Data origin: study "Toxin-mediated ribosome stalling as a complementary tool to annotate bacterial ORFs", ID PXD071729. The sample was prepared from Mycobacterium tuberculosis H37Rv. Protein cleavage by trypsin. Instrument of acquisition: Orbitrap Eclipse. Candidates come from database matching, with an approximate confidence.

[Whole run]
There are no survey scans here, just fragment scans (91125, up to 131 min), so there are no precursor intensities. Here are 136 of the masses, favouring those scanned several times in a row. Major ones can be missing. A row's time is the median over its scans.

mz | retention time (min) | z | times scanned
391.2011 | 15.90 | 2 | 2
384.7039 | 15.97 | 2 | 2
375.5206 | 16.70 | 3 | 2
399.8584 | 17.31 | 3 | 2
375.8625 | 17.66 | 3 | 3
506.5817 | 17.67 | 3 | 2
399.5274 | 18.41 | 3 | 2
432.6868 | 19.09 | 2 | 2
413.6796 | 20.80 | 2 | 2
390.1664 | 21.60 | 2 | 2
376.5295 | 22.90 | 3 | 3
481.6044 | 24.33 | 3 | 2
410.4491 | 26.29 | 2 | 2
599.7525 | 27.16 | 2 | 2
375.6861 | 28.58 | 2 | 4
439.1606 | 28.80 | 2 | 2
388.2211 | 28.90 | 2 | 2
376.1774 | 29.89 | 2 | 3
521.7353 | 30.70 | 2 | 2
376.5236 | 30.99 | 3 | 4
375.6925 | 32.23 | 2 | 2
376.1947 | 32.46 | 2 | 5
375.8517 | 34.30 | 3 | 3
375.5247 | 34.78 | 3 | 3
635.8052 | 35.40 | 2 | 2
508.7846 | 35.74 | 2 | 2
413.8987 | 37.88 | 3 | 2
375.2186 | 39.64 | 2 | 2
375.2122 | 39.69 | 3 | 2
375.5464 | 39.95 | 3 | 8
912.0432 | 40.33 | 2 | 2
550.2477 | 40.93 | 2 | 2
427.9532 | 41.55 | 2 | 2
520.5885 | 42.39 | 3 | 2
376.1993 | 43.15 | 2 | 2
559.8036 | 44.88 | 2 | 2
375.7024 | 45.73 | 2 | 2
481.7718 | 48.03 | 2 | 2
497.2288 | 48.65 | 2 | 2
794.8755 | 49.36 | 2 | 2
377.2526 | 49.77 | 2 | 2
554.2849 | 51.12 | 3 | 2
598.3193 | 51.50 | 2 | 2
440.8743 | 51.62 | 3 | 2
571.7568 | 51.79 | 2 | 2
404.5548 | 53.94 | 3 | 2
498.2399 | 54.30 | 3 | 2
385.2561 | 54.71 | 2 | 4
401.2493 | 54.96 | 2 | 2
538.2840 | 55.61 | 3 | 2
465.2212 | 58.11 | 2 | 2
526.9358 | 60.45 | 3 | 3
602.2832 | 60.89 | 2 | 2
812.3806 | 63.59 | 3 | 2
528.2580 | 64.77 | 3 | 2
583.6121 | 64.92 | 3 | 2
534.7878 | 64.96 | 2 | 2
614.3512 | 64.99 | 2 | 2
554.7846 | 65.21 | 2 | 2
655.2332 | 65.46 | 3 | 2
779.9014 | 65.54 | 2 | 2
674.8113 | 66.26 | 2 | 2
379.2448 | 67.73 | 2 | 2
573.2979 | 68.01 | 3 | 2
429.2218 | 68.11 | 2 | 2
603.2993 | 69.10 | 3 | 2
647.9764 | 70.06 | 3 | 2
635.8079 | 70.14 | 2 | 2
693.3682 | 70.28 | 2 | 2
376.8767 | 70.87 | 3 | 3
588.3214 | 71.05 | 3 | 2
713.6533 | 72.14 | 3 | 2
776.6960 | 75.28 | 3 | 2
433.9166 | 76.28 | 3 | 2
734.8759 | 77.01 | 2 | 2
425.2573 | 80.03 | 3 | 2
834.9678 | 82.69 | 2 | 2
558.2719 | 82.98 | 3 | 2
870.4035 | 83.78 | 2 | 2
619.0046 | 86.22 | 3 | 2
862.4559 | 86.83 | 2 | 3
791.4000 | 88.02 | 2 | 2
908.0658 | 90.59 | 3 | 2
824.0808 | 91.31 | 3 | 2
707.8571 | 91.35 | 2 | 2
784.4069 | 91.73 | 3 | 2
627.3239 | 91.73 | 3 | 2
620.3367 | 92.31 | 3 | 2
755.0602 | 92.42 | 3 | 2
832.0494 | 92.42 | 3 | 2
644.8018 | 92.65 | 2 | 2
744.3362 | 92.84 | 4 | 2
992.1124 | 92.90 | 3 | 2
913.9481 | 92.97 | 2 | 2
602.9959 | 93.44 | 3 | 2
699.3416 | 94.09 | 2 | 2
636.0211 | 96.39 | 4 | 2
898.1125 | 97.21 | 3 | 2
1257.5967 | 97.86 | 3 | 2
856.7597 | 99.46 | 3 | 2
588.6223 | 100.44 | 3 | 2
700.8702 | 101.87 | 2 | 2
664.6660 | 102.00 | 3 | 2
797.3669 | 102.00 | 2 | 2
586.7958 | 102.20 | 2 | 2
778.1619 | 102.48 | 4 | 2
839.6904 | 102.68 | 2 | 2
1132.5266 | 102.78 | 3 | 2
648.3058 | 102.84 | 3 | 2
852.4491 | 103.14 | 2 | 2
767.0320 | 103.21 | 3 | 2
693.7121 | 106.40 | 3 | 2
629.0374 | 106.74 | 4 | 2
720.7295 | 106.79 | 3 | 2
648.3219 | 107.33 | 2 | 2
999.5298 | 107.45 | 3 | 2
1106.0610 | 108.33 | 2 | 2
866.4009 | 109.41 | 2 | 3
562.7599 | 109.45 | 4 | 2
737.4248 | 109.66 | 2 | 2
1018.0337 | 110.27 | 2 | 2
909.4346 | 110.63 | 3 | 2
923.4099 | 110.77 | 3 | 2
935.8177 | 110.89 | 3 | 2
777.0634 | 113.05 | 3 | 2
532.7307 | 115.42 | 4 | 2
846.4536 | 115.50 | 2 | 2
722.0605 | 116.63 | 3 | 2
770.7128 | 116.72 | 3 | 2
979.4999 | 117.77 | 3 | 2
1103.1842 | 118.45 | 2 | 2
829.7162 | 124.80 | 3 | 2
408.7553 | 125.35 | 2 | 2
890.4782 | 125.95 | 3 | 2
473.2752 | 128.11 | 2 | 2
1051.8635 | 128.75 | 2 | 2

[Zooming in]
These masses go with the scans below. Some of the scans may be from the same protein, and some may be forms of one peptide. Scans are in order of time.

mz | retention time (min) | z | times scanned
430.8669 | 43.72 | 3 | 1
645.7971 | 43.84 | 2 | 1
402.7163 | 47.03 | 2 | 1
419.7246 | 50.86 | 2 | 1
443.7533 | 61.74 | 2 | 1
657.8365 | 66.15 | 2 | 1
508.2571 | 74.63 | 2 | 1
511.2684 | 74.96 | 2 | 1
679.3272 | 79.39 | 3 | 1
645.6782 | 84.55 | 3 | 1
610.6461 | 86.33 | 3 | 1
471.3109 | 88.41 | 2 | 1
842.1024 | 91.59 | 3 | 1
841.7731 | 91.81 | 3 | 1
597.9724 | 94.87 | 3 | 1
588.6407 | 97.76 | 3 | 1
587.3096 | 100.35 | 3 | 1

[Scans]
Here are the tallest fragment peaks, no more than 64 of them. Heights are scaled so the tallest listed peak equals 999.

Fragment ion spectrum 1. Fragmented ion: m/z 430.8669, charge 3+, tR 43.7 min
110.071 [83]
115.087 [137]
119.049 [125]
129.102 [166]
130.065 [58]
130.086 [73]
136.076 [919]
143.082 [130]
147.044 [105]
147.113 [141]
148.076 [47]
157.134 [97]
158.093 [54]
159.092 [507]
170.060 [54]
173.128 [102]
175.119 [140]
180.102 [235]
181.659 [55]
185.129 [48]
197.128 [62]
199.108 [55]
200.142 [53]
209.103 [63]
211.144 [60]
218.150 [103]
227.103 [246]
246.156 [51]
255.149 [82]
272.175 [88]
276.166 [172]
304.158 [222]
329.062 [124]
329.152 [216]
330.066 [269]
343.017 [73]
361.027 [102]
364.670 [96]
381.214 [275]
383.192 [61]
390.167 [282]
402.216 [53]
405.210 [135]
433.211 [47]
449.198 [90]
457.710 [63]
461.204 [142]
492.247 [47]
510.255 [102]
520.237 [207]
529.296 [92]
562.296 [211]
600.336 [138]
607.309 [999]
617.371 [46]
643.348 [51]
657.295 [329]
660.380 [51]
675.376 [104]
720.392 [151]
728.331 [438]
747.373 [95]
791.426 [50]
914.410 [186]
Top candidate: YGGVWAHDETR 0.99
Ion assignments:
110.071 [83] [imm(H)]
115.087 [137] [?]
119.049 [125] [?]
129.102 [166] [?]
130.065 [58] [?]
130.086 [73] [?]
136.076 [919] [imm(Y)]
143.082 [130] [?]
147.044 [105] [?]
147.113 [141] [?]
148.076 [47] [?]
157.134 [97] [?]
158.093 [54] [y1-NH3]
159.092 [507] [imm(W)]
170.060 [54] [?]
173.128 [102] [?]
175.119 [140] [y1]
180.102 [235] [?]
181.659 [55] [?]
185.129 [48] [?]
197.128 [62] [?]
199.108 [55] [?]
200.142 [53] [?]
209.103 [63] [?]
211.144 [60] [?]
218.150 [103] [?]
227.103 [246] [?]
246.156 [51] [?]
255.149 [82] [?]
272.175 [88] [?]
276.166 [172] [y2]
304.158 [222] [?]
329.062 [124] [?]
329.152 [216] [y5 2+]
330.066 [269] [?]
343.017 [73] [?]
361.027 [102] [?]
364.670 [96] [y6 2+]
381.214 [275] [?]
383.192 [61] [?]
390.167 [282] [?]
402.216 [53] [?]
405.210 [135] [y3]
433.211 [47] [?]
449.198 [90] [y7-NH3 2+]
457.710 [63] [y7 2+]
461.204 [142] [?]
492.247 [47] [?]
510.255 [102] [?]
520.237 [207] [y4]
529.296 [92] [?]
562.296 [211] [?]
600.336 [138] [?]
607.309 [999] [?]
617.371 [46] [?]
643.348 [51] [?]
657.295 [329] [y5]
660.380 [51] [?]
675.376 [104] [?]
720.392 [151] [?]
728.331 [438] [y6]
747.373 [95] [?]
791.426 [50] [?]
914.410 [186] [y7]
Probable co-eluting peptide: AALPEYAK [z=2] - b2 143.082, y1 147.113, y2 218.150, y3 381.214, y4 510.255, y5 607.309, y6 720.392, y7 791.426

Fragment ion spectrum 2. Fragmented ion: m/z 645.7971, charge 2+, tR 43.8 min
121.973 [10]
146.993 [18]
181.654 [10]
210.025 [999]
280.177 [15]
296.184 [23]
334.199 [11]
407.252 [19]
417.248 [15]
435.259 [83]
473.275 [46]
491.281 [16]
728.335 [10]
Top candidate: YGGVWAHDETR 0.60
Ion assignments:
121.973 [10] [?]
146.993 [18] [?]
181.654 [10] [?]
210.025 [999] [?]
280.177 [15] [?]
296.184 [23] [?]
334.199 [11] [?]
407.252 [19] [?]
417.248 [15] [?]
435.259 [83] [?]
473.275 [46] [?]
491.281 [16] [?]
728.335 [10] [y6]

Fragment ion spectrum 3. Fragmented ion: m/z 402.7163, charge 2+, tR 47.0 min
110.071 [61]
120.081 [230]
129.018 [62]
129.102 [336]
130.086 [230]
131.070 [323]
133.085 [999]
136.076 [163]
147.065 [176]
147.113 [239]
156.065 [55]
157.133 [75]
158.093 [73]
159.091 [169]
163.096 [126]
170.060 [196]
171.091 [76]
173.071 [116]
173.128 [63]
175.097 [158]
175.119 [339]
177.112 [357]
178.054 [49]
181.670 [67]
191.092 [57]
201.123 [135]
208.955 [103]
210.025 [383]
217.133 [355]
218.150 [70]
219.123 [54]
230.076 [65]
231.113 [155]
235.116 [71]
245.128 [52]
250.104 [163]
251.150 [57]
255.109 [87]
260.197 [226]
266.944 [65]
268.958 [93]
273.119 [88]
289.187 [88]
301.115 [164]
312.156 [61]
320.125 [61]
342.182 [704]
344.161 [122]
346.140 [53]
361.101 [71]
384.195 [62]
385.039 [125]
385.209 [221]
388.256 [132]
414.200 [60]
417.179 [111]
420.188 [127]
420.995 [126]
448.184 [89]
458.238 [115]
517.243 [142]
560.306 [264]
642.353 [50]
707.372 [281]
Top candidate: PFGDGALK 0.95
Ion assignments:
110.071 [61] [?]
120.081 [230] [imm(F)]
129.018 [62] [?]
129.102 [336] [y1-H2O]
130.086 [230] [y1-NH3]
131.070 [323] [?]
133.085 [999] [?]
136.076 [163] [?]
147.065 [176] [?]
147.113 [239] [y1]
156.065 [55] [?]
157.133 [75] [?]
158.093 [73] [?]
159.091 [169] [?]
163.096 [126] [?]
170.060 [196] [?]
171.091 [76] [?]
173.071 [116] [?]
173.128 [63] [?]
175.097 [158] [?]
175.119 [339] [?]
177.112 [357] [?]
178.054 [49] [?]
181.670 [67] [?]
191.092 [57] [?]
201.123 [135] [?]
208.955 [103] [?]
210.025 [383] [?]
217.133 [355] [a2]
218.150 [70] [?]
219.123 [54] [?]
230.076 [65] [int. GDG]
231.113 [155] [?]
235.116 [71] [?]
245.128 [52] [b2]
250.104 [163] [?]
251.150 [57] [?]
255.109 [87] [?]
260.197 [226] [y2]
266.944 [65] [?]
268.958 [93] [?]
273.119 [88] [?]
289.187 [88] [?]
301.115 [164] [int. GDGA]
312.156 [61] [?]
320.125 [61] [int. FGD]
342.182 [704] [?]
344.161 [122] [?]
346.140 [53] [?]
361.101 [71] [?]
384.195 [62] [?]
385.039 [125] [?]
385.209 [221] [?]
388.256 [132] [y4]
414.200 [60] [?]
417.179 [111] [b4]
420.188 [127] [?]
420.995 [126] [?]
448.184 [89] [?]
458.238 [115] [?]
517.243 [142] [?]
560.306 [264] [y6]
642.353 [50] [?]
707.372 [281] [y7]

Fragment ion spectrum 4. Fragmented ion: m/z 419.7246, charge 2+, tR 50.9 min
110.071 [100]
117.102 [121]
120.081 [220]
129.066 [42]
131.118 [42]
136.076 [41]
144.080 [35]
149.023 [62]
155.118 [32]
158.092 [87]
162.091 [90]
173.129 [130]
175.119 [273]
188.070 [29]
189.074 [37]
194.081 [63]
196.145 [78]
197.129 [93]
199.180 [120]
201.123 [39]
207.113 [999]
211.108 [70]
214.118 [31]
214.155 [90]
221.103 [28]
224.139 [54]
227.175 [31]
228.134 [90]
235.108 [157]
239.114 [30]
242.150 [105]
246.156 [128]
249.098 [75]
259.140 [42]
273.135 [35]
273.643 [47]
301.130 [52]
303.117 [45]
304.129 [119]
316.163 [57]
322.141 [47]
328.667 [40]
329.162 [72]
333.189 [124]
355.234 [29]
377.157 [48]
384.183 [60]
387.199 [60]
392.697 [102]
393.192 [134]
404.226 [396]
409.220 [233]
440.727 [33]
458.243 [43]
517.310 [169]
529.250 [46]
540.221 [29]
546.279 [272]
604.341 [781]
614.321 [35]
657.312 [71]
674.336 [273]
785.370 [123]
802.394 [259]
Top candidate: SFSIAGTR 0.99
Ion assignments:
110.071 [100] [?]
117.102 [121] [?]
120.081 [220] [imm(F)]
129.066 [42] [int. AG]
131.118 [42] [?]
136.076 [41] [?]
144.080 [35] [?]
149.023 [62] [?]
155.118 [32] [?]
158.092 [87] [y1-NH3]
162.091 [90] [?]
173.129 [130] [int. SI-CO]
175.119 [273] [y1]
188.070 [29] [?]
189.074 [37] [?]
194.081 [63] [?]
196.145 [78] [?]
197.129 [93] [?]
199.180 [120] [?]
201.123 [39] [int. SI]
207.113 [999] [a2]
211.108 [70] [?]
214.118 [31] [?]
214.155 [90] [?]
221.103 [28] [?]
224.139 [54] [?]
227.175 [31] [?]
228.134 [90] [?]
235.108 [157] [b2]
239.114 [30] [?]
242.150 [105] [int. IAG]
246.156 [128] [?]
249.098 [75] [?]
259.140 [42] [y2-NH3]
273.135 [35] [?]
273.643 [47] [?]
301.130 [52] [?]
303.117 [45] [?]
304.129 [119] [b3-H2O]
316.163 [57] [y3-NH3]
322.141 [47] [b3]
328.667 [40] [?]
329.162 [72] [?]
333.189 [124] [y3]
355.234 [29] [?]
377.157 [48] [?]
384.183 [60] [?]
387.199 [60] [y4-NH3]
392.697 [102] [?]
393.192 [134] [?]
404.226 [396] [y4]
409.220 [233] [?]
440.727 [33] [?]
458.243 [43] [?]
517.310 [169] [y5]
529.250 [46] [?]
540.221 [29] [?]
546.279 [272] [?]
604.341 [781] [y6]
614.321 [35] [?]
657.312 [71] [?]
674.336 [273] [?]
785.370 [123] [?]
802.394 [259] [?]
Probable co-eluting peptide: VQLLQQHYAR [z=3] - b2 228.134, y2 246.156, y3 409.220, y4 546.279, y5 674.336, y6 802.394

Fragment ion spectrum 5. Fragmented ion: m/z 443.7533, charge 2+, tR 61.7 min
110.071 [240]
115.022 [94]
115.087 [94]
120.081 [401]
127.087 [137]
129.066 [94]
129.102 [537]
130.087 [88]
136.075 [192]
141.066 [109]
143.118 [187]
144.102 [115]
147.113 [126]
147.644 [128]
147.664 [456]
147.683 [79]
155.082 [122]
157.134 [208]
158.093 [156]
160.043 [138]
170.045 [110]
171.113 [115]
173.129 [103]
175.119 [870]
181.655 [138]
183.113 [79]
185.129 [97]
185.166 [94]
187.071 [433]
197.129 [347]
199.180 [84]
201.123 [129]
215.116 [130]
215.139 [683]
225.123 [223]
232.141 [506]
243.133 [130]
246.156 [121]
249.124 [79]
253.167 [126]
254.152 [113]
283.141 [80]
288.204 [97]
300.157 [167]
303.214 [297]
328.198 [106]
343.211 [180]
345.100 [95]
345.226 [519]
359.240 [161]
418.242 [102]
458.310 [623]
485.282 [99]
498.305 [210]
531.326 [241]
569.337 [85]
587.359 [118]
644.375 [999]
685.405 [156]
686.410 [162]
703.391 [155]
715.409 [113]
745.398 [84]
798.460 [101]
Top candidate: ELGEIIGR 0.99
Ion assignments:
110.071 [240] [?]
115.022 [94] [?]
115.087 [94] [?]
120.081 [401] [?]
127.087 [137] [?]
129.066 [94] [?]
129.102 [537] [?]
130.087 [88] [?]
136.075 [192] [?]
141.066 [109] [?]
143.118 [187] [?]
144.102 [115] [?]
147.113 [126] [?]
147.644 [128] [?]
147.664 [456] [?]
147.683 [79] [?]
155.082 [122] [?]
157.134 [208] [?]
158.093 [156] [y1-NH3]
160.043 [138] [?]
170.045 [110] [?]
171.113 [115] [?]
173.129 [103] [?]
175.119 [870] [y1]
181.655 [138] [?]
183.113 [79] [?]
185.129 [97] [?]
185.166 [94] [?]
187.071 [433] [?]
197.129 [347] [?]
199.180 [84] [?]
201.123 [129] [?]
215.116 [130] [y2-NH3]
215.139 [683] [a2]
225.123 [223] [b2-H2O]
232.141 [506] [y2]
243.133 [130] [b2]
246.156 [121] [?]
249.124 [79] [?]
253.167 [126] [?]
254.152 [113] [?]
283.141 [80] [?]
288.204 [97] [?]
300.157 [167] [b3]
303.214 [297] [?]
328.198 [106] [y3-NH3]
343.211 [180] [?]
345.100 [95] [?]
345.226 [519] [y3]
359.240 [161] [?]
418.242 [102] [?]
458.310 [623] [y4]
485.282 [99] [?]
498.305 [210] [?]
531.326 [241] [?]
569.337 [85] [y5-H2O]
587.359 [118] [y5]
644.375 [999] [y6]
685.405 [156] [?]
686.410 [162] [?]
703.391 [155] [?]
715.409 [113] [?]
745.398 [84] [?]
798.460 [101] [?]

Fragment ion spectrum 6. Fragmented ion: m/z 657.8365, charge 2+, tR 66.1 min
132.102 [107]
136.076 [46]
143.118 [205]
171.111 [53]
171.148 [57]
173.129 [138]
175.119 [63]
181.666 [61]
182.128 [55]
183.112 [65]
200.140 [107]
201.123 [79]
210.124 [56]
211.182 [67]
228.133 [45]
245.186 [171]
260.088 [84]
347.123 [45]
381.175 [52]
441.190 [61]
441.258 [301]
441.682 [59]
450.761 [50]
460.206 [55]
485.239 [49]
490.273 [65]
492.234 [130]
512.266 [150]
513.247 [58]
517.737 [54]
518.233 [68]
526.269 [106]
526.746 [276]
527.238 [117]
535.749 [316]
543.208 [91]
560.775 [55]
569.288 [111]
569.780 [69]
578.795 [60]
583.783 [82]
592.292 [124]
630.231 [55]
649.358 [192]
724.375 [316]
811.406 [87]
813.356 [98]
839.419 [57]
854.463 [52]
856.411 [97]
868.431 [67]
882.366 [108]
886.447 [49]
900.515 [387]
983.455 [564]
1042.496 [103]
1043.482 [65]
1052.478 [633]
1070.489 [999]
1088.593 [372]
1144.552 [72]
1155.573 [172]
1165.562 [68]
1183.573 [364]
Top candidate: GLNRPGESGDSLI 0.99
Ion assignments:
132.102 [107] [y1]
136.076 [46] [?]
143.118 [205] [a2]
171.111 [53] [b2]
171.148 [57] [?]
173.129 [138] [int. SL-CO]
175.119 [63] [?]
181.666 [61] [?]
182.128 [55] [?]
183.112 [65] [int. SL-H2O]
200.140 [107] [int. LN-CO]
201.123 [79] [int. SL]
210.124 [56] [?]
211.182 [67] [?]
228.133 [45] [int. LN]
245.186 [171] [y2]
260.088 [84] [int. SGD]
347.123 [45] [int. SGDS]
381.175 [52] [?]
441.190 [61] [?]
441.258 [301] [b4]
441.682 [59] [?]
450.761 [50] [?]
460.206 [55] [?]
485.239 [49] [?]
490.273 [65] [?]
492.234 [130] [b10 2+]
512.266 [150] [?]
513.247 [58] [?]
517.737 [54] [?]
518.233 [68] [?]
526.269 [106] [?]
526.746 [276] [b11-H2O 2+]
527.238 [117] [b11-NH3 2+]
535.749 [316] [b11 2+]
543.208 [91] [int. PGESGD]
560.775 [55] [?]
569.288 [111] [?]
569.780 [69] [?]
578.795 [60] [?]
583.783 [82] [?]
592.292 [124] [b12 2+]
630.231 [55] [?]
649.358 [192] [?]
724.375 [316] [b7]
811.406 [87] [b8]
813.356 [98] [?]
839.419 [57] [?]
854.463 [52] [?]
856.411 [97] [y9-H2O]
868.431 [67] [b9]
882.366 [108] [?]
886.447 [49] [?]
900.515 [387] [?]
983.455 [564] [b10]
1042.496 [103] [a11]
1043.482 [65] [?]
1052.478 [633] [b11-H2O]
1070.489 [999] [b11]
1088.593 [372] [?]
1144.552 [72] [y11]
1155.573 [172] [a12]
1165.562 [68] [b12-H2O]
1183.573 [364] [b12]

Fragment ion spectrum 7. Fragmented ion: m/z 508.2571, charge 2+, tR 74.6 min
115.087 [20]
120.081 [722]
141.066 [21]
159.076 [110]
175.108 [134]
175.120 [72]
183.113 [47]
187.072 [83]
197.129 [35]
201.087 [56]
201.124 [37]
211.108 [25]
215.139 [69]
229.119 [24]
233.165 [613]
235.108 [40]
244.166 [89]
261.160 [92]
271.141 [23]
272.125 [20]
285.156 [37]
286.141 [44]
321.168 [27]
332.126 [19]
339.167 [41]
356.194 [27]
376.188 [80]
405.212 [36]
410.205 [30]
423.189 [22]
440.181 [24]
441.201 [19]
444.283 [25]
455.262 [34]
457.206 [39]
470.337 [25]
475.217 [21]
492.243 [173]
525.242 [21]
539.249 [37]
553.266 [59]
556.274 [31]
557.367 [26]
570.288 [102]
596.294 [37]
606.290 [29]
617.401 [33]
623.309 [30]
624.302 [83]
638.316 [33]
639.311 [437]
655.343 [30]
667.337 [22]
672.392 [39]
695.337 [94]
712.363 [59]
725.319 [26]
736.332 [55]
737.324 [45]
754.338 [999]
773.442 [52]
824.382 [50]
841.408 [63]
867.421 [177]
Top candidate: DAVGNLAAEVG 0.99
Ion assignments:
115.087 [20] [?]
120.081 [722] [?]
141.066 [21] [?]
159.076 [110] [a2]
175.108 [134] [y2]
175.120 [72] [?]
183.113 [47] [?]
187.072 [83] [b2]
197.129 [35] [?]
201.087 [56] [?]
201.124 [37] [?]
211.108 [25] [?]
215.139 [69] [?]
229.119 [24] [?]
233.165 [613] [?]
235.108 [40] [?]
244.166 [89] [?]
261.160 [92] [?]
271.141 [23] [?]
272.125 [20] [?]
285.156 [37] [?]
286.141 [44] [b3]
321.168 [27] [?]
332.126 [19] [?]
339.167 [41] [?]
356.194 [27] [?]
376.188 [80] [?]
405.212 [36] [?]
410.205 [30] [?]
423.189 [22] [?]
440.181 [24] [b5-NH3]
441.201 [19] [?]
444.283 [25] [?]
455.262 [34] [?]
457.206 [39] [b5]
470.337 [25] [?]
475.217 [21] [?]
492.243 [173] [?]
525.242 [21] [?]
539.249 [37] [?]
553.266 [59] [b6-NH3]
556.274 [31] [?]
557.367 [26] [?]
570.288 [102] [b6]
596.294 [37] [?]
606.290 [29] [?]
617.401 [33] [?]
623.309 [30] [b7-H2O]
624.302 [83] [b7-NH3]
638.316 [33] [?]
639.311 [437] [?]
655.343 [30] [y7-H2O]
667.337 [22] [?]
672.392 [39] [?]
695.337 [94] [b8-NH3]
712.363 [59] [b8]
725.319 [26] [?]
736.332 [55] [?]
737.324 [45] [?]
754.338 [999] [?]
773.442 [52] [?]
824.382 [50] [b9-NH3]
841.408 [63] [b9]
867.421 [177] [?]
Probable co-eluting peptide: FLDFSTER [z=2] - y1 175.120, b2 261.160, b3 376.188, y3 405.212, y4 492.243, y5 639.311, y6 754.338, y7 867.421

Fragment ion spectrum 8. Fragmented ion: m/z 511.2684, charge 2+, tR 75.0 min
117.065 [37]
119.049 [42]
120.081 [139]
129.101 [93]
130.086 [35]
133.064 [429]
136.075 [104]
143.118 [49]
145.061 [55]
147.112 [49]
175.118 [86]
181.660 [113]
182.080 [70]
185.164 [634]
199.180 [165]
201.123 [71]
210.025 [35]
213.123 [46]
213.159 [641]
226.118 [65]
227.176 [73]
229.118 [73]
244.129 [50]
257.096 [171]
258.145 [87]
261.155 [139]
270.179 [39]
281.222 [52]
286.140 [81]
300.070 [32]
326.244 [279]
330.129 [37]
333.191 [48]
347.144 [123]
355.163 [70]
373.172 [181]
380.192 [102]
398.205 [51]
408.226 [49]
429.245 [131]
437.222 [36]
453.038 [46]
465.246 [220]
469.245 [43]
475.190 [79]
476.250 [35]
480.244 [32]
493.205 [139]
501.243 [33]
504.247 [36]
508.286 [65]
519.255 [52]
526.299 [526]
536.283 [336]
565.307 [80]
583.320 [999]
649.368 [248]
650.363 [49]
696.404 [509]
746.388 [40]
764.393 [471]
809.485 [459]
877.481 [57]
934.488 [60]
Top candidate: SGLDLAGFNK 0.99
Ion assignments:
117.065 [37] [a2]
119.049 [42] [?]
120.081 [139] [imm(F)]
129.101 [93] [y1-H2O]
130.086 [35] [y1-NH3]
133.064 [429] [?]
136.075 [104] [?]
143.118 [49] [?]
145.061 [55] [b2]
147.112 [49] [y1]
175.118 [86] [?]
181.660 [113] [?]
182.080 [70] [?]
185.164 [634] [?]
199.180 [165] [?]
201.123 [71] [?]
210.025 [35] [?]
213.123 [46] [?]
213.159 [641] [?]
226.118 [65] [?]
227.176 [73] [?]
229.118 [73] [?]
244.129 [50] [y2-NH3]
257.096 [171] [?]
258.145 [87] [b3]
261.155 [139] [y2]
270.179 [39] [?]
281.222 [52] [?]
286.140 [81] [int. GLD]
300.070 [32] [?]
326.244 [279] [?]
330.129 [37] [?]
333.191 [48] [?]
347.144 [123] [?]
355.163 [70] [b4-H2O]
373.172 [181] [b4]
380.192 [102] [?]
398.205 [51] [?]
408.226 [49] [y3]
429.245 [131] [?]
437.222 [36] [?]
453.038 [46] [?]
465.246 [220] [y4]
469.245 [43] [?]
475.190 [79] [?]
476.250 [35] [?]
480.244 [32] [?]
493.205 [139] [?]
501.243 [33] [?]
504.247 [36] [?]
508.286 [65] [?]
519.255 [52] [y5-NH3]
526.299 [526] [?]
536.283 [336] [y5]
565.307 [80] [?]
583.320 [999] [?]
649.368 [248] [y6]
650.363 [49] [?]
696.404 [509] [?]
746.388 [40] [y7-H2O]
764.393 [471] [y7]
809.485 [459] [?]
877.481 [57] [y8]
934.488 [60] [?]

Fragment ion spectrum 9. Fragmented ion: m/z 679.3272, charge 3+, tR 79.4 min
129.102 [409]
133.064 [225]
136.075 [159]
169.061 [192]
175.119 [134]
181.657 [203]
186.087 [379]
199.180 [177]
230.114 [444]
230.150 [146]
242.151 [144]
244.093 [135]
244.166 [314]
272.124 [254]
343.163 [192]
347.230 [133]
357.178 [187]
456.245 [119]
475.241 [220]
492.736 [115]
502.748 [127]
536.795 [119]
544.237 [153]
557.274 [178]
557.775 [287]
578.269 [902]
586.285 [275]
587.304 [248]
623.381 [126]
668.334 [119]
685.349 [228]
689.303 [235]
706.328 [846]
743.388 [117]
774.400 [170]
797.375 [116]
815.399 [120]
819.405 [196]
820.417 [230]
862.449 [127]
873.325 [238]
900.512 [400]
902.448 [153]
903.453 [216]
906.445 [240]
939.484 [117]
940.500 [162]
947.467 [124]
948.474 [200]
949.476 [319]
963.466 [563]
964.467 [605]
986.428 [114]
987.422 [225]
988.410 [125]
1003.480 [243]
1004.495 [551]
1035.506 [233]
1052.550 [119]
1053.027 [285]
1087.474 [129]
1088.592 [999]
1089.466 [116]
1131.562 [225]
Top candidate: unknown

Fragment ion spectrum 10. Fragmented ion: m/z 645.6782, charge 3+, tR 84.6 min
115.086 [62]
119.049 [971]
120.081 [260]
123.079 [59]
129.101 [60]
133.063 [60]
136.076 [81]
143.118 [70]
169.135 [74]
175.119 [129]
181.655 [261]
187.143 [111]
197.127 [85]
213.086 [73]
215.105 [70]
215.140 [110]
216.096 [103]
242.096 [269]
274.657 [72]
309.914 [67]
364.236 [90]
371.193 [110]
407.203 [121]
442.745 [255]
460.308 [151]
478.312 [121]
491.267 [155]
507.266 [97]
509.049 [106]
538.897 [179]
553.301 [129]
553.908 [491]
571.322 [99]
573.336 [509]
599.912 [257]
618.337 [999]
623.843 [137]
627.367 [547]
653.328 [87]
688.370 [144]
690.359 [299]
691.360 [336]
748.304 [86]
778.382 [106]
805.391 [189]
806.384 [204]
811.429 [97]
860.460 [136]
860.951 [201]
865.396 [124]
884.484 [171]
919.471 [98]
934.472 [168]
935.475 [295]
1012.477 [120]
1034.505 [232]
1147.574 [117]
Top candidate: unknown

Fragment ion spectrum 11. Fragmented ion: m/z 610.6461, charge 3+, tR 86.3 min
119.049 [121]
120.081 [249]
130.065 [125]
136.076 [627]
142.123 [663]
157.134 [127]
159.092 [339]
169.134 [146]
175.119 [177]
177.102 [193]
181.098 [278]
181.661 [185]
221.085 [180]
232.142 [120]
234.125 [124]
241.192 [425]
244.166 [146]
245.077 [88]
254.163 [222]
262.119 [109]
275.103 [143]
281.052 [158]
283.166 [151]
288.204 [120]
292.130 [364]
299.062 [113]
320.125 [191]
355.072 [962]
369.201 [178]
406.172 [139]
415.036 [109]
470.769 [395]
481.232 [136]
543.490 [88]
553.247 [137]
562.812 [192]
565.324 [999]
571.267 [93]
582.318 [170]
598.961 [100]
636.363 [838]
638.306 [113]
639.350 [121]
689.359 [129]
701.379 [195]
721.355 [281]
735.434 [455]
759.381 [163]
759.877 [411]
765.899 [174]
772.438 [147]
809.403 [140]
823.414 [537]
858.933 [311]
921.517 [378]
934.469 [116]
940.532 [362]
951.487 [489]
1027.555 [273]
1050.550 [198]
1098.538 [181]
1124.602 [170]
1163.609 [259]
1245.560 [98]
Top candidate: LADELEDEALLDATRR 0.90
Ion assignments:
119.049 [121] [?]
120.081 [249] [?]
130.065 [125] [?]
136.076 [627] [?]
142.123 [663] [?]
157.134 [127] [a2]
159.092 [339] [?]
169.134 [146] [?]
175.119 [177] [y1]
177.102 [193] [?]
181.098 [278] [?]
181.661 [185] [?]
221.085 [180] [?]
232.142 [120] [?]
234.125 [124] [?]
241.192 [425] [?]
244.166 [146] [?]
245.077 [88] [?]
254.163 [222] [?]
262.119 [109] [?]
275.103 [143] [?]
281.052 [158] [?]
283.166 [151] [?]
288.204 [120] [?]
292.130 [364] [?]
299.062 [113] [?]
320.125 [191] [?]
355.072 [962] [?]
369.201 [178] [?]
406.172 [139] [?]
415.036 [109] [?]
470.769 [395] [?]
481.232 [136] [?]
543.490 [88] [?]
553.247 [137] [?]
562.812 [192] [?]
565.324 [999] [?]
571.267 [93] [?]
582.318 [170] [?]
598.961 [100] [?]
636.363 [838] [?]
638.306 [113] [?]
639.350 [121] [?]
689.359 [129] [?]
701.379 [195] [y12 2+]
721.355 [281] [?]
735.434 [455] [?]
759.381 [163] [?]
759.877 [411] [?]
765.899 [174] [y13 2+]
772.438 [147] [?]
809.403 [140] [?]
823.414 [537] [y14 2+]
858.933 [311] [y15 2+]
921.517 [378] [?]
934.469 [116] [?]
940.532 [362] [?]
951.487 [489] [?]
1027.555 [273] [y9-NH3]
1050.550 [198] [?]
1098.538 [181] [?]
1124.602 [170] [?]
1163.609 [259] [?]
1245.560 [98] [?]
Probable co-eluting peptide: YQNFIGGQWVAPVHGR [z=3] - y2 232.142, b2 292.130, y3 369.201, b4 553.247, y5 565.324, y6 636.363, y7 735.434, y8 921.517

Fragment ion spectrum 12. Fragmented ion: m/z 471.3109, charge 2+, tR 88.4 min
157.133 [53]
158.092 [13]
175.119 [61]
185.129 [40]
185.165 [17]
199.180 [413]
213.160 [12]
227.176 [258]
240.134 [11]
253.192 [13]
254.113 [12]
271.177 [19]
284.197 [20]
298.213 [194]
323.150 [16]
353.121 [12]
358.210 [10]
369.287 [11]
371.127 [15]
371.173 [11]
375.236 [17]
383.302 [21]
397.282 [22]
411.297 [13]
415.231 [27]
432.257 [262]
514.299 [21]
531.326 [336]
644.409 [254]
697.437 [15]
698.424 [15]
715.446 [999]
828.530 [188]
Top candidate: ILALVGSLR 0.99
Ion assignments:
157.133 [53] [int. LA-CO]
158.092 [13] [y1-NH3]
175.119 [61] [y1]
185.129 [40] [int. LA]
185.165 [17] [int. LV-CO]
199.180 [413] [a2]
213.160 [12] [int. LV]
227.176 [258] [b2]
240.134 [11] [?]
253.192 [13] [?]
254.113 [12] [?]
271.177 [19] [y2-NH3]
284.197 [20] [int. ALV]
298.213 [194] [b3]
323.150 [16] [?]
353.121 [12] [?]
358.210 [10] [y3-NH3]
369.287 [11] [?]
371.127 [15] [?]
371.173 [11] [?]
375.236 [17] [y3]
383.302 [21] [a4]
397.282 [22] [int. LALV]
411.297 [13] [b4]
415.231 [27] [y4-NH3]
432.257 [262] [y4]
514.299 [21] [y5-NH3]
531.326 [336] [y5]
644.409 [254] [y6]
697.437 [15] [y7-H2O]
698.424 [15] [y7-NH3]
715.446 [999] [y7]
828.530 [188] [y8]

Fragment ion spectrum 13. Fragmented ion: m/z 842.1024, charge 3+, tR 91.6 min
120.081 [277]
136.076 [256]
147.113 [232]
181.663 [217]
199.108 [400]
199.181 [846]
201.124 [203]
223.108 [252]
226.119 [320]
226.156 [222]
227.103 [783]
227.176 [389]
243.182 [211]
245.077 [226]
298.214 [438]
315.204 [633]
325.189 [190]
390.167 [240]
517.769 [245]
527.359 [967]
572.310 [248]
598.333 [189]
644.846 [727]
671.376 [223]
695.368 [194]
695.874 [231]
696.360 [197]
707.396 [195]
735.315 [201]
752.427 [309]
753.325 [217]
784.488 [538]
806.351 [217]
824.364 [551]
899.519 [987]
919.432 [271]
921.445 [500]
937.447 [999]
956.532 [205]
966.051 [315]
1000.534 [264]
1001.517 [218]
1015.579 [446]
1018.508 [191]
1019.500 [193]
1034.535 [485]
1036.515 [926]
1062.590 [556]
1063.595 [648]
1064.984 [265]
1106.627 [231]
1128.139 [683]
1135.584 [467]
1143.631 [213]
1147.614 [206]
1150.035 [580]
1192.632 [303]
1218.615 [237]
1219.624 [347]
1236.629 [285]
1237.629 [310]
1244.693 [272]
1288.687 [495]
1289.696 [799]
Top candidate: EAASDAHAALVVTPEYN[+0.9840]GSIPAVIK 0.90
Ion assignments:
120.081 [277] [?]
136.076 [256] [imm(Y)]
147.113 [232] [y1]
181.663 [217] [?]
199.108 [400] [?]
199.181 [846] [?]
201.124 [203] [?]
223.108 [252] [?]
226.119 [320] [?]
226.156 [222] [?]
227.103 [783] [?]
227.176 [389] [?]
243.182 [211] [?]
245.077 [226] [?]
298.214 [438] [?]
315.204 [633] [?]
325.189 [190] [?]
390.167 [240] [int. PEY]
517.769 [245] [?]
527.359 [967] [y5]
572.310 [248] [?]
598.333 [189] [?]
644.846 [727] [y12 2+]
671.376 [223] [?]
695.368 [194] [y13 2+]
695.874 [231] [y13 2+ isotope]
696.360 [197] [?]
707.396 [195] [?]
735.315 [201] [b8-H2O]
752.427 [309] [?]
753.325 [217] [b8]
784.488 [538] [y8]
806.351 [217] [b9-H2O]
824.364 [551] [b9]
899.519 [987] [y9]
919.432 [271] [b10-H2O]
921.445 [500] [?]
937.447 [999] [b10]
956.532 [205] [?]
966.051 [315] [?]
1000.534 [264] [?]
1001.517 [218] [?]
1015.579 [446] [?]
1018.508 [191] [b11-H2O]
1019.500 [193] [?]
1034.535 [485] [?]
1036.515 [926] [b11]
1062.590 [556] [y10]
1063.595 [648] [y10 isotope]
1064.984 [265] [?]
1106.627 [231] [?]
1128.139 [683] [?]
1135.584 [467] [b12]
1143.631 [213] [?]
1147.614 [206] [?]
1150.035 [580] [?]
1192.632 [303] [?]
1218.615 [237] [b13-H2O]
1219.624 [347] [b13-H2O isotope]
1236.629 [285] [b13]
1237.629 [310] [b13 isotope]
1244.693 [272] [?]
1288.687 [495] [y12]
1289.696 [799] [?]

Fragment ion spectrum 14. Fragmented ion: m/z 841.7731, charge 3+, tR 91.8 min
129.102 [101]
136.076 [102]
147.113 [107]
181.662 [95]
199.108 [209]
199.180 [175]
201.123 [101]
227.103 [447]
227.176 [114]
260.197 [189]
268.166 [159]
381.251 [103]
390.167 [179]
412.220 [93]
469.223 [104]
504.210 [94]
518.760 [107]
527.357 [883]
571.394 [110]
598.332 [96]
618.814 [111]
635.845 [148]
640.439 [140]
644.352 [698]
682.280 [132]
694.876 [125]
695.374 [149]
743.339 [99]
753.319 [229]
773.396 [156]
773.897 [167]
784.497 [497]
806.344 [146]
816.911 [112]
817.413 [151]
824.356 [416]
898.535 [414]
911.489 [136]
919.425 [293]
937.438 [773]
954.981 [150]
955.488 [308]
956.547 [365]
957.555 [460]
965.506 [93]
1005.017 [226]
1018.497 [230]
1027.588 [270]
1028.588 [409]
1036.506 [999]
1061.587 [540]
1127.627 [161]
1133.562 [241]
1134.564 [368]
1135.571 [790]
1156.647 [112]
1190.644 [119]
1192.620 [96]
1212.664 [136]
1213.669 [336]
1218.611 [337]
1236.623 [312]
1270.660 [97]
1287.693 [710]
Against scan 13, this peptide measures about 0.99 Da lighter. Shared peaks include scan 13's b9, b10, b11, b12, b13, y1, y5 and y8. Moved by the same mass, divided by the ion's charge: scan 13's y9 to 898.535, y12 to 1287.693, y12 2+ to 644.352, y13 2+ to 694.876.
Top candidate: EAASDAHAALVVTPEYNGSIPAVIK 0.99
Ion assignments:
129.102 [101] [y1-H2O]
136.076 [102] [imm(Y)]
147.113 [107] [y1]
181.662 [95] [?]
199.108 [209] [int. TP]
199.180 [175] [?]
201.123 [101] [int. VT]
227.103 [447] [int. PE]
227.176 [114] [?]
260.197 [189] [y2]
268.166 [159] [int. PAV]
381.251 [103] [int. IPAV]
390.167 [179] [int. PEY]
412.220 [93] [?]
469.223 [104] [b10 2+]
504.210 [94] [int. PEYN]
518.760 [107] [b11 2+]
527.357 [883] [y5]
571.394 [110] [?]
598.332 [96] [?]
618.814 [111] [b13 2+]
635.845 [148] [y12-NH3 2+]
640.439 [140] [y6]
644.352 [698] [y12 2+]
682.280 [132] [b7]
694.876 [125] [y13 2+]
695.374 [149] [y13 2+ isotope]
743.339 [99] [?]
753.319 [229] [b8]
773.396 [156] [?]
773.897 [167] [?]
784.497 [497] [y8]
806.344 [146] [b9-H2O]
816.911 [112] [?]
817.413 [151] [?]
824.356 [416] [b9]
898.535 [414] [y9]
911.489 [136] [?]
919.425 [293] [b10-H2O]
937.438 [773] [b10]
954.981 [150] [?]
955.488 [308] [?]
956.547 [365] [?]
957.555 [460] [?]
965.506 [93] [?]
1005.017 [226] [?]
1018.497 [230] [b11-H2O]
1027.588 [270] [?]
1028.588 [409] [?]
1036.506 [999] [b11]
1061.587 [540] [?]
1127.627 [161] [?]
1133.562 [241] [?]
1134.564 [368] [?]
1135.571 [790] [b12]
1156.647 [112] [?]
1190.644 [119] [y11]
1192.620 [96] [?]
1212.664 [136] [?]
1213.669 [336] [?]
1218.611 [337] [b13-H2O]
1236.623 [312] [b13]
1270.660 [97] [y12-NH3]
1287.693 [710] [y12]
Probable co-eluting peptide: LLDQGQAGDNVGLLLR [z=2] - b2 227.176, y5 571.394, y9 956.547, y10 1027.588, y12 1212.664

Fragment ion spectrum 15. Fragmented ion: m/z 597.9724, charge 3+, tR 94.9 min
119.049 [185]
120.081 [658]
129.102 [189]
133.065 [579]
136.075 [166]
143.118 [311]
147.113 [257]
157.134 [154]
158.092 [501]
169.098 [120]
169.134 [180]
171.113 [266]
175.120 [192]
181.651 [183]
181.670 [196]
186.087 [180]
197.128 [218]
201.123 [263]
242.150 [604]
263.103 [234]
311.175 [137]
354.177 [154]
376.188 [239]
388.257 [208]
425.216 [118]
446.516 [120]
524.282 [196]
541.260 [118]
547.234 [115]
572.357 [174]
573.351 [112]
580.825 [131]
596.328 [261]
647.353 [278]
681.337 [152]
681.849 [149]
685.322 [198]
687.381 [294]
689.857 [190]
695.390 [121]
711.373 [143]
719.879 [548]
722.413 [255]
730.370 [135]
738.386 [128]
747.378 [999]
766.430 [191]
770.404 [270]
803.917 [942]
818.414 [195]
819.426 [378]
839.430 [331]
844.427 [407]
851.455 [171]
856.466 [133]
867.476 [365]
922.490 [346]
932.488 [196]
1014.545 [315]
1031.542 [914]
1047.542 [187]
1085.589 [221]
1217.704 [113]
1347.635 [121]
Top candidate: NAIDW[+31.9898]LSRPFGDGALK 0.90
Ion assignments:
119.049 [185] [?]
120.081 [658] [imm(F)]
129.102 [189] [y1-H2O]
133.065 [579] [?]
136.075 [166] [?]
143.118 [311] [?]
147.113 [257] [y1]
157.134 [154] [?]
158.092 [501] [a2]
169.098 [120] [?]
169.134 [180] [?]
171.113 [266] [?]
175.120 [192] [?]
181.651 [183] [?]
181.670 [196] [?]
186.087 [180] [b2]
197.128 [218] [?]
201.123 [263] [?]
242.150 [604] [int. GAL]
263.103 [234] [?]
311.175 [137] [?]
354.177 [154] [?]
376.188 [239] [?]
388.257 [208] [y4]
425.216 [118] [?]
446.516 [120] [?]
524.282 [196] [y10 2+]
541.260 [118] [?]
547.234 [115] [?]
572.357 [174] [?]
573.351 [112] [?]
580.825 [131] [y11 2+]
596.328 [261] [?]
647.353 [278] [?]
681.337 [152] [y12-NH3 2+]
681.849 [149] [?]
685.322 [198] [?]
687.381 [294] [?]
689.857 [190] [y12 2+]
695.390 [121] [?]
711.373 [143] [?]
719.879 [548] [?]
722.413 [255] [?]
730.370 [135] [?]
738.386 [128] [?]
747.378 [999] [y13 2+]
766.430 [191] [?]
770.404 [270] [?]
803.917 [942] [y14 2+]
818.414 [195] [?]
819.426 [378] [?]
839.430 [331] [y15 2+]
844.427 [407] [?]
851.455 [171] [?]
856.466 [133] [?]
867.476 [365] [?]
922.490 [346] [?]
932.488 [196] [?]
1014.545 [315] [?]
1031.542 [914] [?]
1047.542 [187] [y10]
1085.589 [221] [?]
1217.704 [113] [?]
1347.635 [121] [?]

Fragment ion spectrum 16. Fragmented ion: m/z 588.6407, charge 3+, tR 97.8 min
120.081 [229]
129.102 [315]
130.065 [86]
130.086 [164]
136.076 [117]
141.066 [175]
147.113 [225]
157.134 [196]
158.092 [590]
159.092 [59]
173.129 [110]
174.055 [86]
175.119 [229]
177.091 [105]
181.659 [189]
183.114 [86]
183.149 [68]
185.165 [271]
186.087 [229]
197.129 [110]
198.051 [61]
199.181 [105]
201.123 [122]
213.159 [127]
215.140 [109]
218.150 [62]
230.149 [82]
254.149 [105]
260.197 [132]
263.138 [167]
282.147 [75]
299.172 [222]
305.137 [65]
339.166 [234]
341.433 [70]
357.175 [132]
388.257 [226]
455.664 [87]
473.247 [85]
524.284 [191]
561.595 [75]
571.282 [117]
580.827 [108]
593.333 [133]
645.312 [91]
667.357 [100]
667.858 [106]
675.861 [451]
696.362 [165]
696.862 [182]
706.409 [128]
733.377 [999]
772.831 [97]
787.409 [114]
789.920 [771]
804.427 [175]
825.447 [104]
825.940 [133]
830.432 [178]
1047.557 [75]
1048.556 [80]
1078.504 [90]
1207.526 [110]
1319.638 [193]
Against scan 15, the neutral mass is about 28.00 Da lighter. Recurring here: that scan's b2, y1, y4, y10, y10 2+ and y11 2+. Moved by the same mass, divided by the ion's charge: scan 15's y12 2+ to 675.861, y13 2+ to 733.377, y14 2+ to 789.920.
Top candidate: NAIDW[+3.9949]LSRPFGDGALK 0.90
Ion assignments:
120.081 [229] [imm(F)]
129.102 [315] [y1-H2O]
130.065 [86] [?]
130.086 [164] [y1-NH3]
136.076 [117] [?]
141.066 [175] [?]
147.113 [225] [y1]
157.134 [196] [?]
158.092 [590] [a2]
159.092 [59] [imm(W)]
173.129 [110] [int. LS-CO]
174.055 [86] [?]
175.119 [229] [?]
177.091 [105] [?]
181.659 [189] [?]
183.114 [86] [int. LS-H2O]
183.149 [68] [?]
185.165 [271] [?]
186.087 [229] [b2]
197.129 [110] [?]
198.051 [61] [?]
199.181 [105] [?]
201.123 [122] [int. LS]
213.159 [127] [?]
215.140 [109] [?]
218.150 [62] [?]
230.149 [82] [?]
254.149 [105] [?]
260.197 [132] [y2]
263.138 [167] [?]
282.147 [75] [b3-NH3]
299.172 [222] [b3]
305.137 [65] [?]
339.166 [234] [?]
341.433 [70] [?]
357.175 [132] [int. DGAL]
388.257 [226] [y4]
455.664 [87] [?]
473.247 [85] [?]
524.284 [191] [y10 2+]
561.595 [75] [?]
571.282 [117] [?]
580.827 [108] [y11 2+]
593.333 [133] [?]
645.312 [91] [?]
667.357 [100] [?]
667.858 [106] [?]
675.861 [451] [y12 2+]
696.362 [165] [?]
696.862 [182] [?]
706.409 [128] [?]
733.377 [999] [y13 2+]
772.831 [97] [?]
787.409 [114] [?]
789.920 [771] [y14 2+]
804.427 [175] [y8]
825.447 [104] [?]
825.940 [133] [?]
830.432 [178] [?]
1047.557 [75] [y10]
1048.556 [80] [y10 isotope]
1078.504 [90] [?]
1207.526 [110] [?]
1319.638 [193] [?]

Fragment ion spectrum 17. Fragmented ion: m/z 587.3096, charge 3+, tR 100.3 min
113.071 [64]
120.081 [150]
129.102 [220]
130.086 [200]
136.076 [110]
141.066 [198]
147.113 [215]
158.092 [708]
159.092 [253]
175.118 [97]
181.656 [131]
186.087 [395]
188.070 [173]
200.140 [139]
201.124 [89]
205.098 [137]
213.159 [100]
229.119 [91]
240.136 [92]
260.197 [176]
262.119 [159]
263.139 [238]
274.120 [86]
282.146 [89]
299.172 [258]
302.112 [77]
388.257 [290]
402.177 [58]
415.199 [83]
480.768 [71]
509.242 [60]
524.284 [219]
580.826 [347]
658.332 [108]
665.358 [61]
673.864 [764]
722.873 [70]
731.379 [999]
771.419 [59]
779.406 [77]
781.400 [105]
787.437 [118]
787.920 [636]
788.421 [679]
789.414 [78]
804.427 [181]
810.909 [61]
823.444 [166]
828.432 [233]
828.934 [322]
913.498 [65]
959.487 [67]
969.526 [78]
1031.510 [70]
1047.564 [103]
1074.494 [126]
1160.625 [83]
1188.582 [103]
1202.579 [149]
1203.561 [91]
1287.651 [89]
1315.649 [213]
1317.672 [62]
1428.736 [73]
Compared with scan 16, this peptide measures about 3.99 Da lighter. Shared peaks include that scan's b3, y1, y2, y4, y8, y10, y10 2+ and y11 2+. Moved by the same mass, divided by the ion's charge: that scan's y12 2+ to 673.864, y13 2+ to 731.379, y14 2+ to 787.920.
Top candidate: NAIDWLSRPFGDGALK 0.99
Ion assignments:
113.071 [64] [?]
120.081 [150] [imm(F)]
129.102 [220] [y1-H2O]
130.086 [200] [y1-NH3]
136.076 [110] [?]
141.066 [198] [?]
147.113 [215] [y1]
158.092 [708] [a2]
159.092 [253] [imm(W)]
175.118 [97] [?]
181.656 [131] [?]
186.087 [395] [b2]
188.070 [173] [?]
200.140 [139] [?]
201.124 [89] [int. LS]
205.098 [137] [int. FG]
213.159 [100] [?]
229.119 [91] [int. ID]
240.136 [92] [?]
260.197 [176] [y2]
262.119 [159] [?]
263.139 [238] [?]
274.120 [86] [int. DW-CO]
282.146 [89] [b3-NH3]
299.172 [258] [b3]
302.112 [77] [int. DW]
388.257 [290] [y4]
402.177 [58] [?]
415.199 [83] [int. IDW]
480.768 [71] [y9 2+]
509.242 [60] [?]
524.284 [219] [y10 2+]
580.826 [347] [y11 2+]
658.332 [108] [?]
665.358 [61] [y12-NH3 2+]
673.864 [764] [y12 2+]
722.873 [70] [y13-NH3 2+]
731.379 [999] [y13 2+]
771.419 [59] [?]
779.406 [77] [y14-NH3 2+]
781.400 [105] [?]
787.437 [118] [?]
787.920 [636] [y14 2+]
788.421 [679] [y14 2+ isotope]
789.414 [78] [?]
804.427 [181] [y8]
810.909 [61] [?]
823.444 [166] [y15 2+]
828.432 [233] [?]
828.934 [322] [?]
913.498 [65] [?]
959.487 [67] [?]
969.526 [78] [?]
1031.510 [70] [?]
1047.564 [103] [y10]
1074.494 [126] [?]
1160.625 [83] [?]
1188.582 [103] [?]
1202.579 [149] [?]
1203.561 [91] [?]
1287.651 [89] [?]
1315.649 [213] [?]
1317.672 [62] [?]
1428.736 [73] [?]

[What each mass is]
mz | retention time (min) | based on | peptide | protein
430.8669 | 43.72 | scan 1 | YGGVWAHDETR | NADPH-dependent FMN reductase-like domain-containing protein (P95105)
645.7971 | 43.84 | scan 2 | YGGVWAHDETR (uncertain) | NADPH-dependent FMN reductase-like domain-containing protein (P95105), if the peptide is right
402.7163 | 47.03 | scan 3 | PFGDGALK | NADPH-dependent FMN reductase-like domain-containing protein (P95105)
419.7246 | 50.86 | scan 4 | SFSIAGTR | NADPH-dependent FMN reductase-like domain-containing protein (P95105)
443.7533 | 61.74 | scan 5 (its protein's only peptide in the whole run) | ELGEIIGR | Rv3342 (rests on one peptide)
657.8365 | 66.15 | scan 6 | GLNRPGESGDSLI | HNH nuclease domain-containing protein (O06798)
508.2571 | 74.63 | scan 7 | DAVGNLAAEVG | NADPH-dependent FMN reductase-like domain-containing protein (P95105)
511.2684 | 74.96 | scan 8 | SGLDLAGFNK | vapB33
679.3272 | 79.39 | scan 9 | unknown | -
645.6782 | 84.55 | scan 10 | unknown | -
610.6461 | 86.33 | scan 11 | LADELEDEALLDATRR | vapB33
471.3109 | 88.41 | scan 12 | ILALVGSLR | NADPH-dependent FMN reductase-like domain-containing protein (P95105)
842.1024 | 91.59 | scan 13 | EAASDAHAALVVTPEYN[+0.9840]GSIPAVIK | NADPH-dependent FMN reductase-like domain-containing protein (P95105)
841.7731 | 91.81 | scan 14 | EAASDAHAALVVTPEYNGSIPAVIK | NADPH-dependent FMN reductase-like domain-containing protein (P95105)
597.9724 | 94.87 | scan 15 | NAIDW[+31.9898]LSRPFGDGALK | NADPH-dependent FMN reductase-like domain-containing protein (P95105)
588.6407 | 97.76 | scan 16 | NAIDW[+3.9949]LSRPFGDGALK | NADPH-dependent FMN reductase-like domain-containing protein (P95105)
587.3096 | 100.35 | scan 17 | NAIDWLSRPFGDGALK | NADPH-dependent FMN reductase-like domain-containing protein (P95105)

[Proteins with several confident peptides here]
- Scans 1, 3, 4, 7, 12, 13, 14, 15, 16 and 17: 7 peptides of NADPH-dependent FMN reductase-like domain-containing protein (Rv3054c, P95105). These scans cover residues 10-18, 71-111, 125-135, 137-144 and 174-184 of its 184 residues. Scan 2 may belong here too.
- Scans 8 and 11: 2 peptides of Antitoxin VapB33 (vapB33, O50456). These scans cover residues 59-84 of its 86 residues.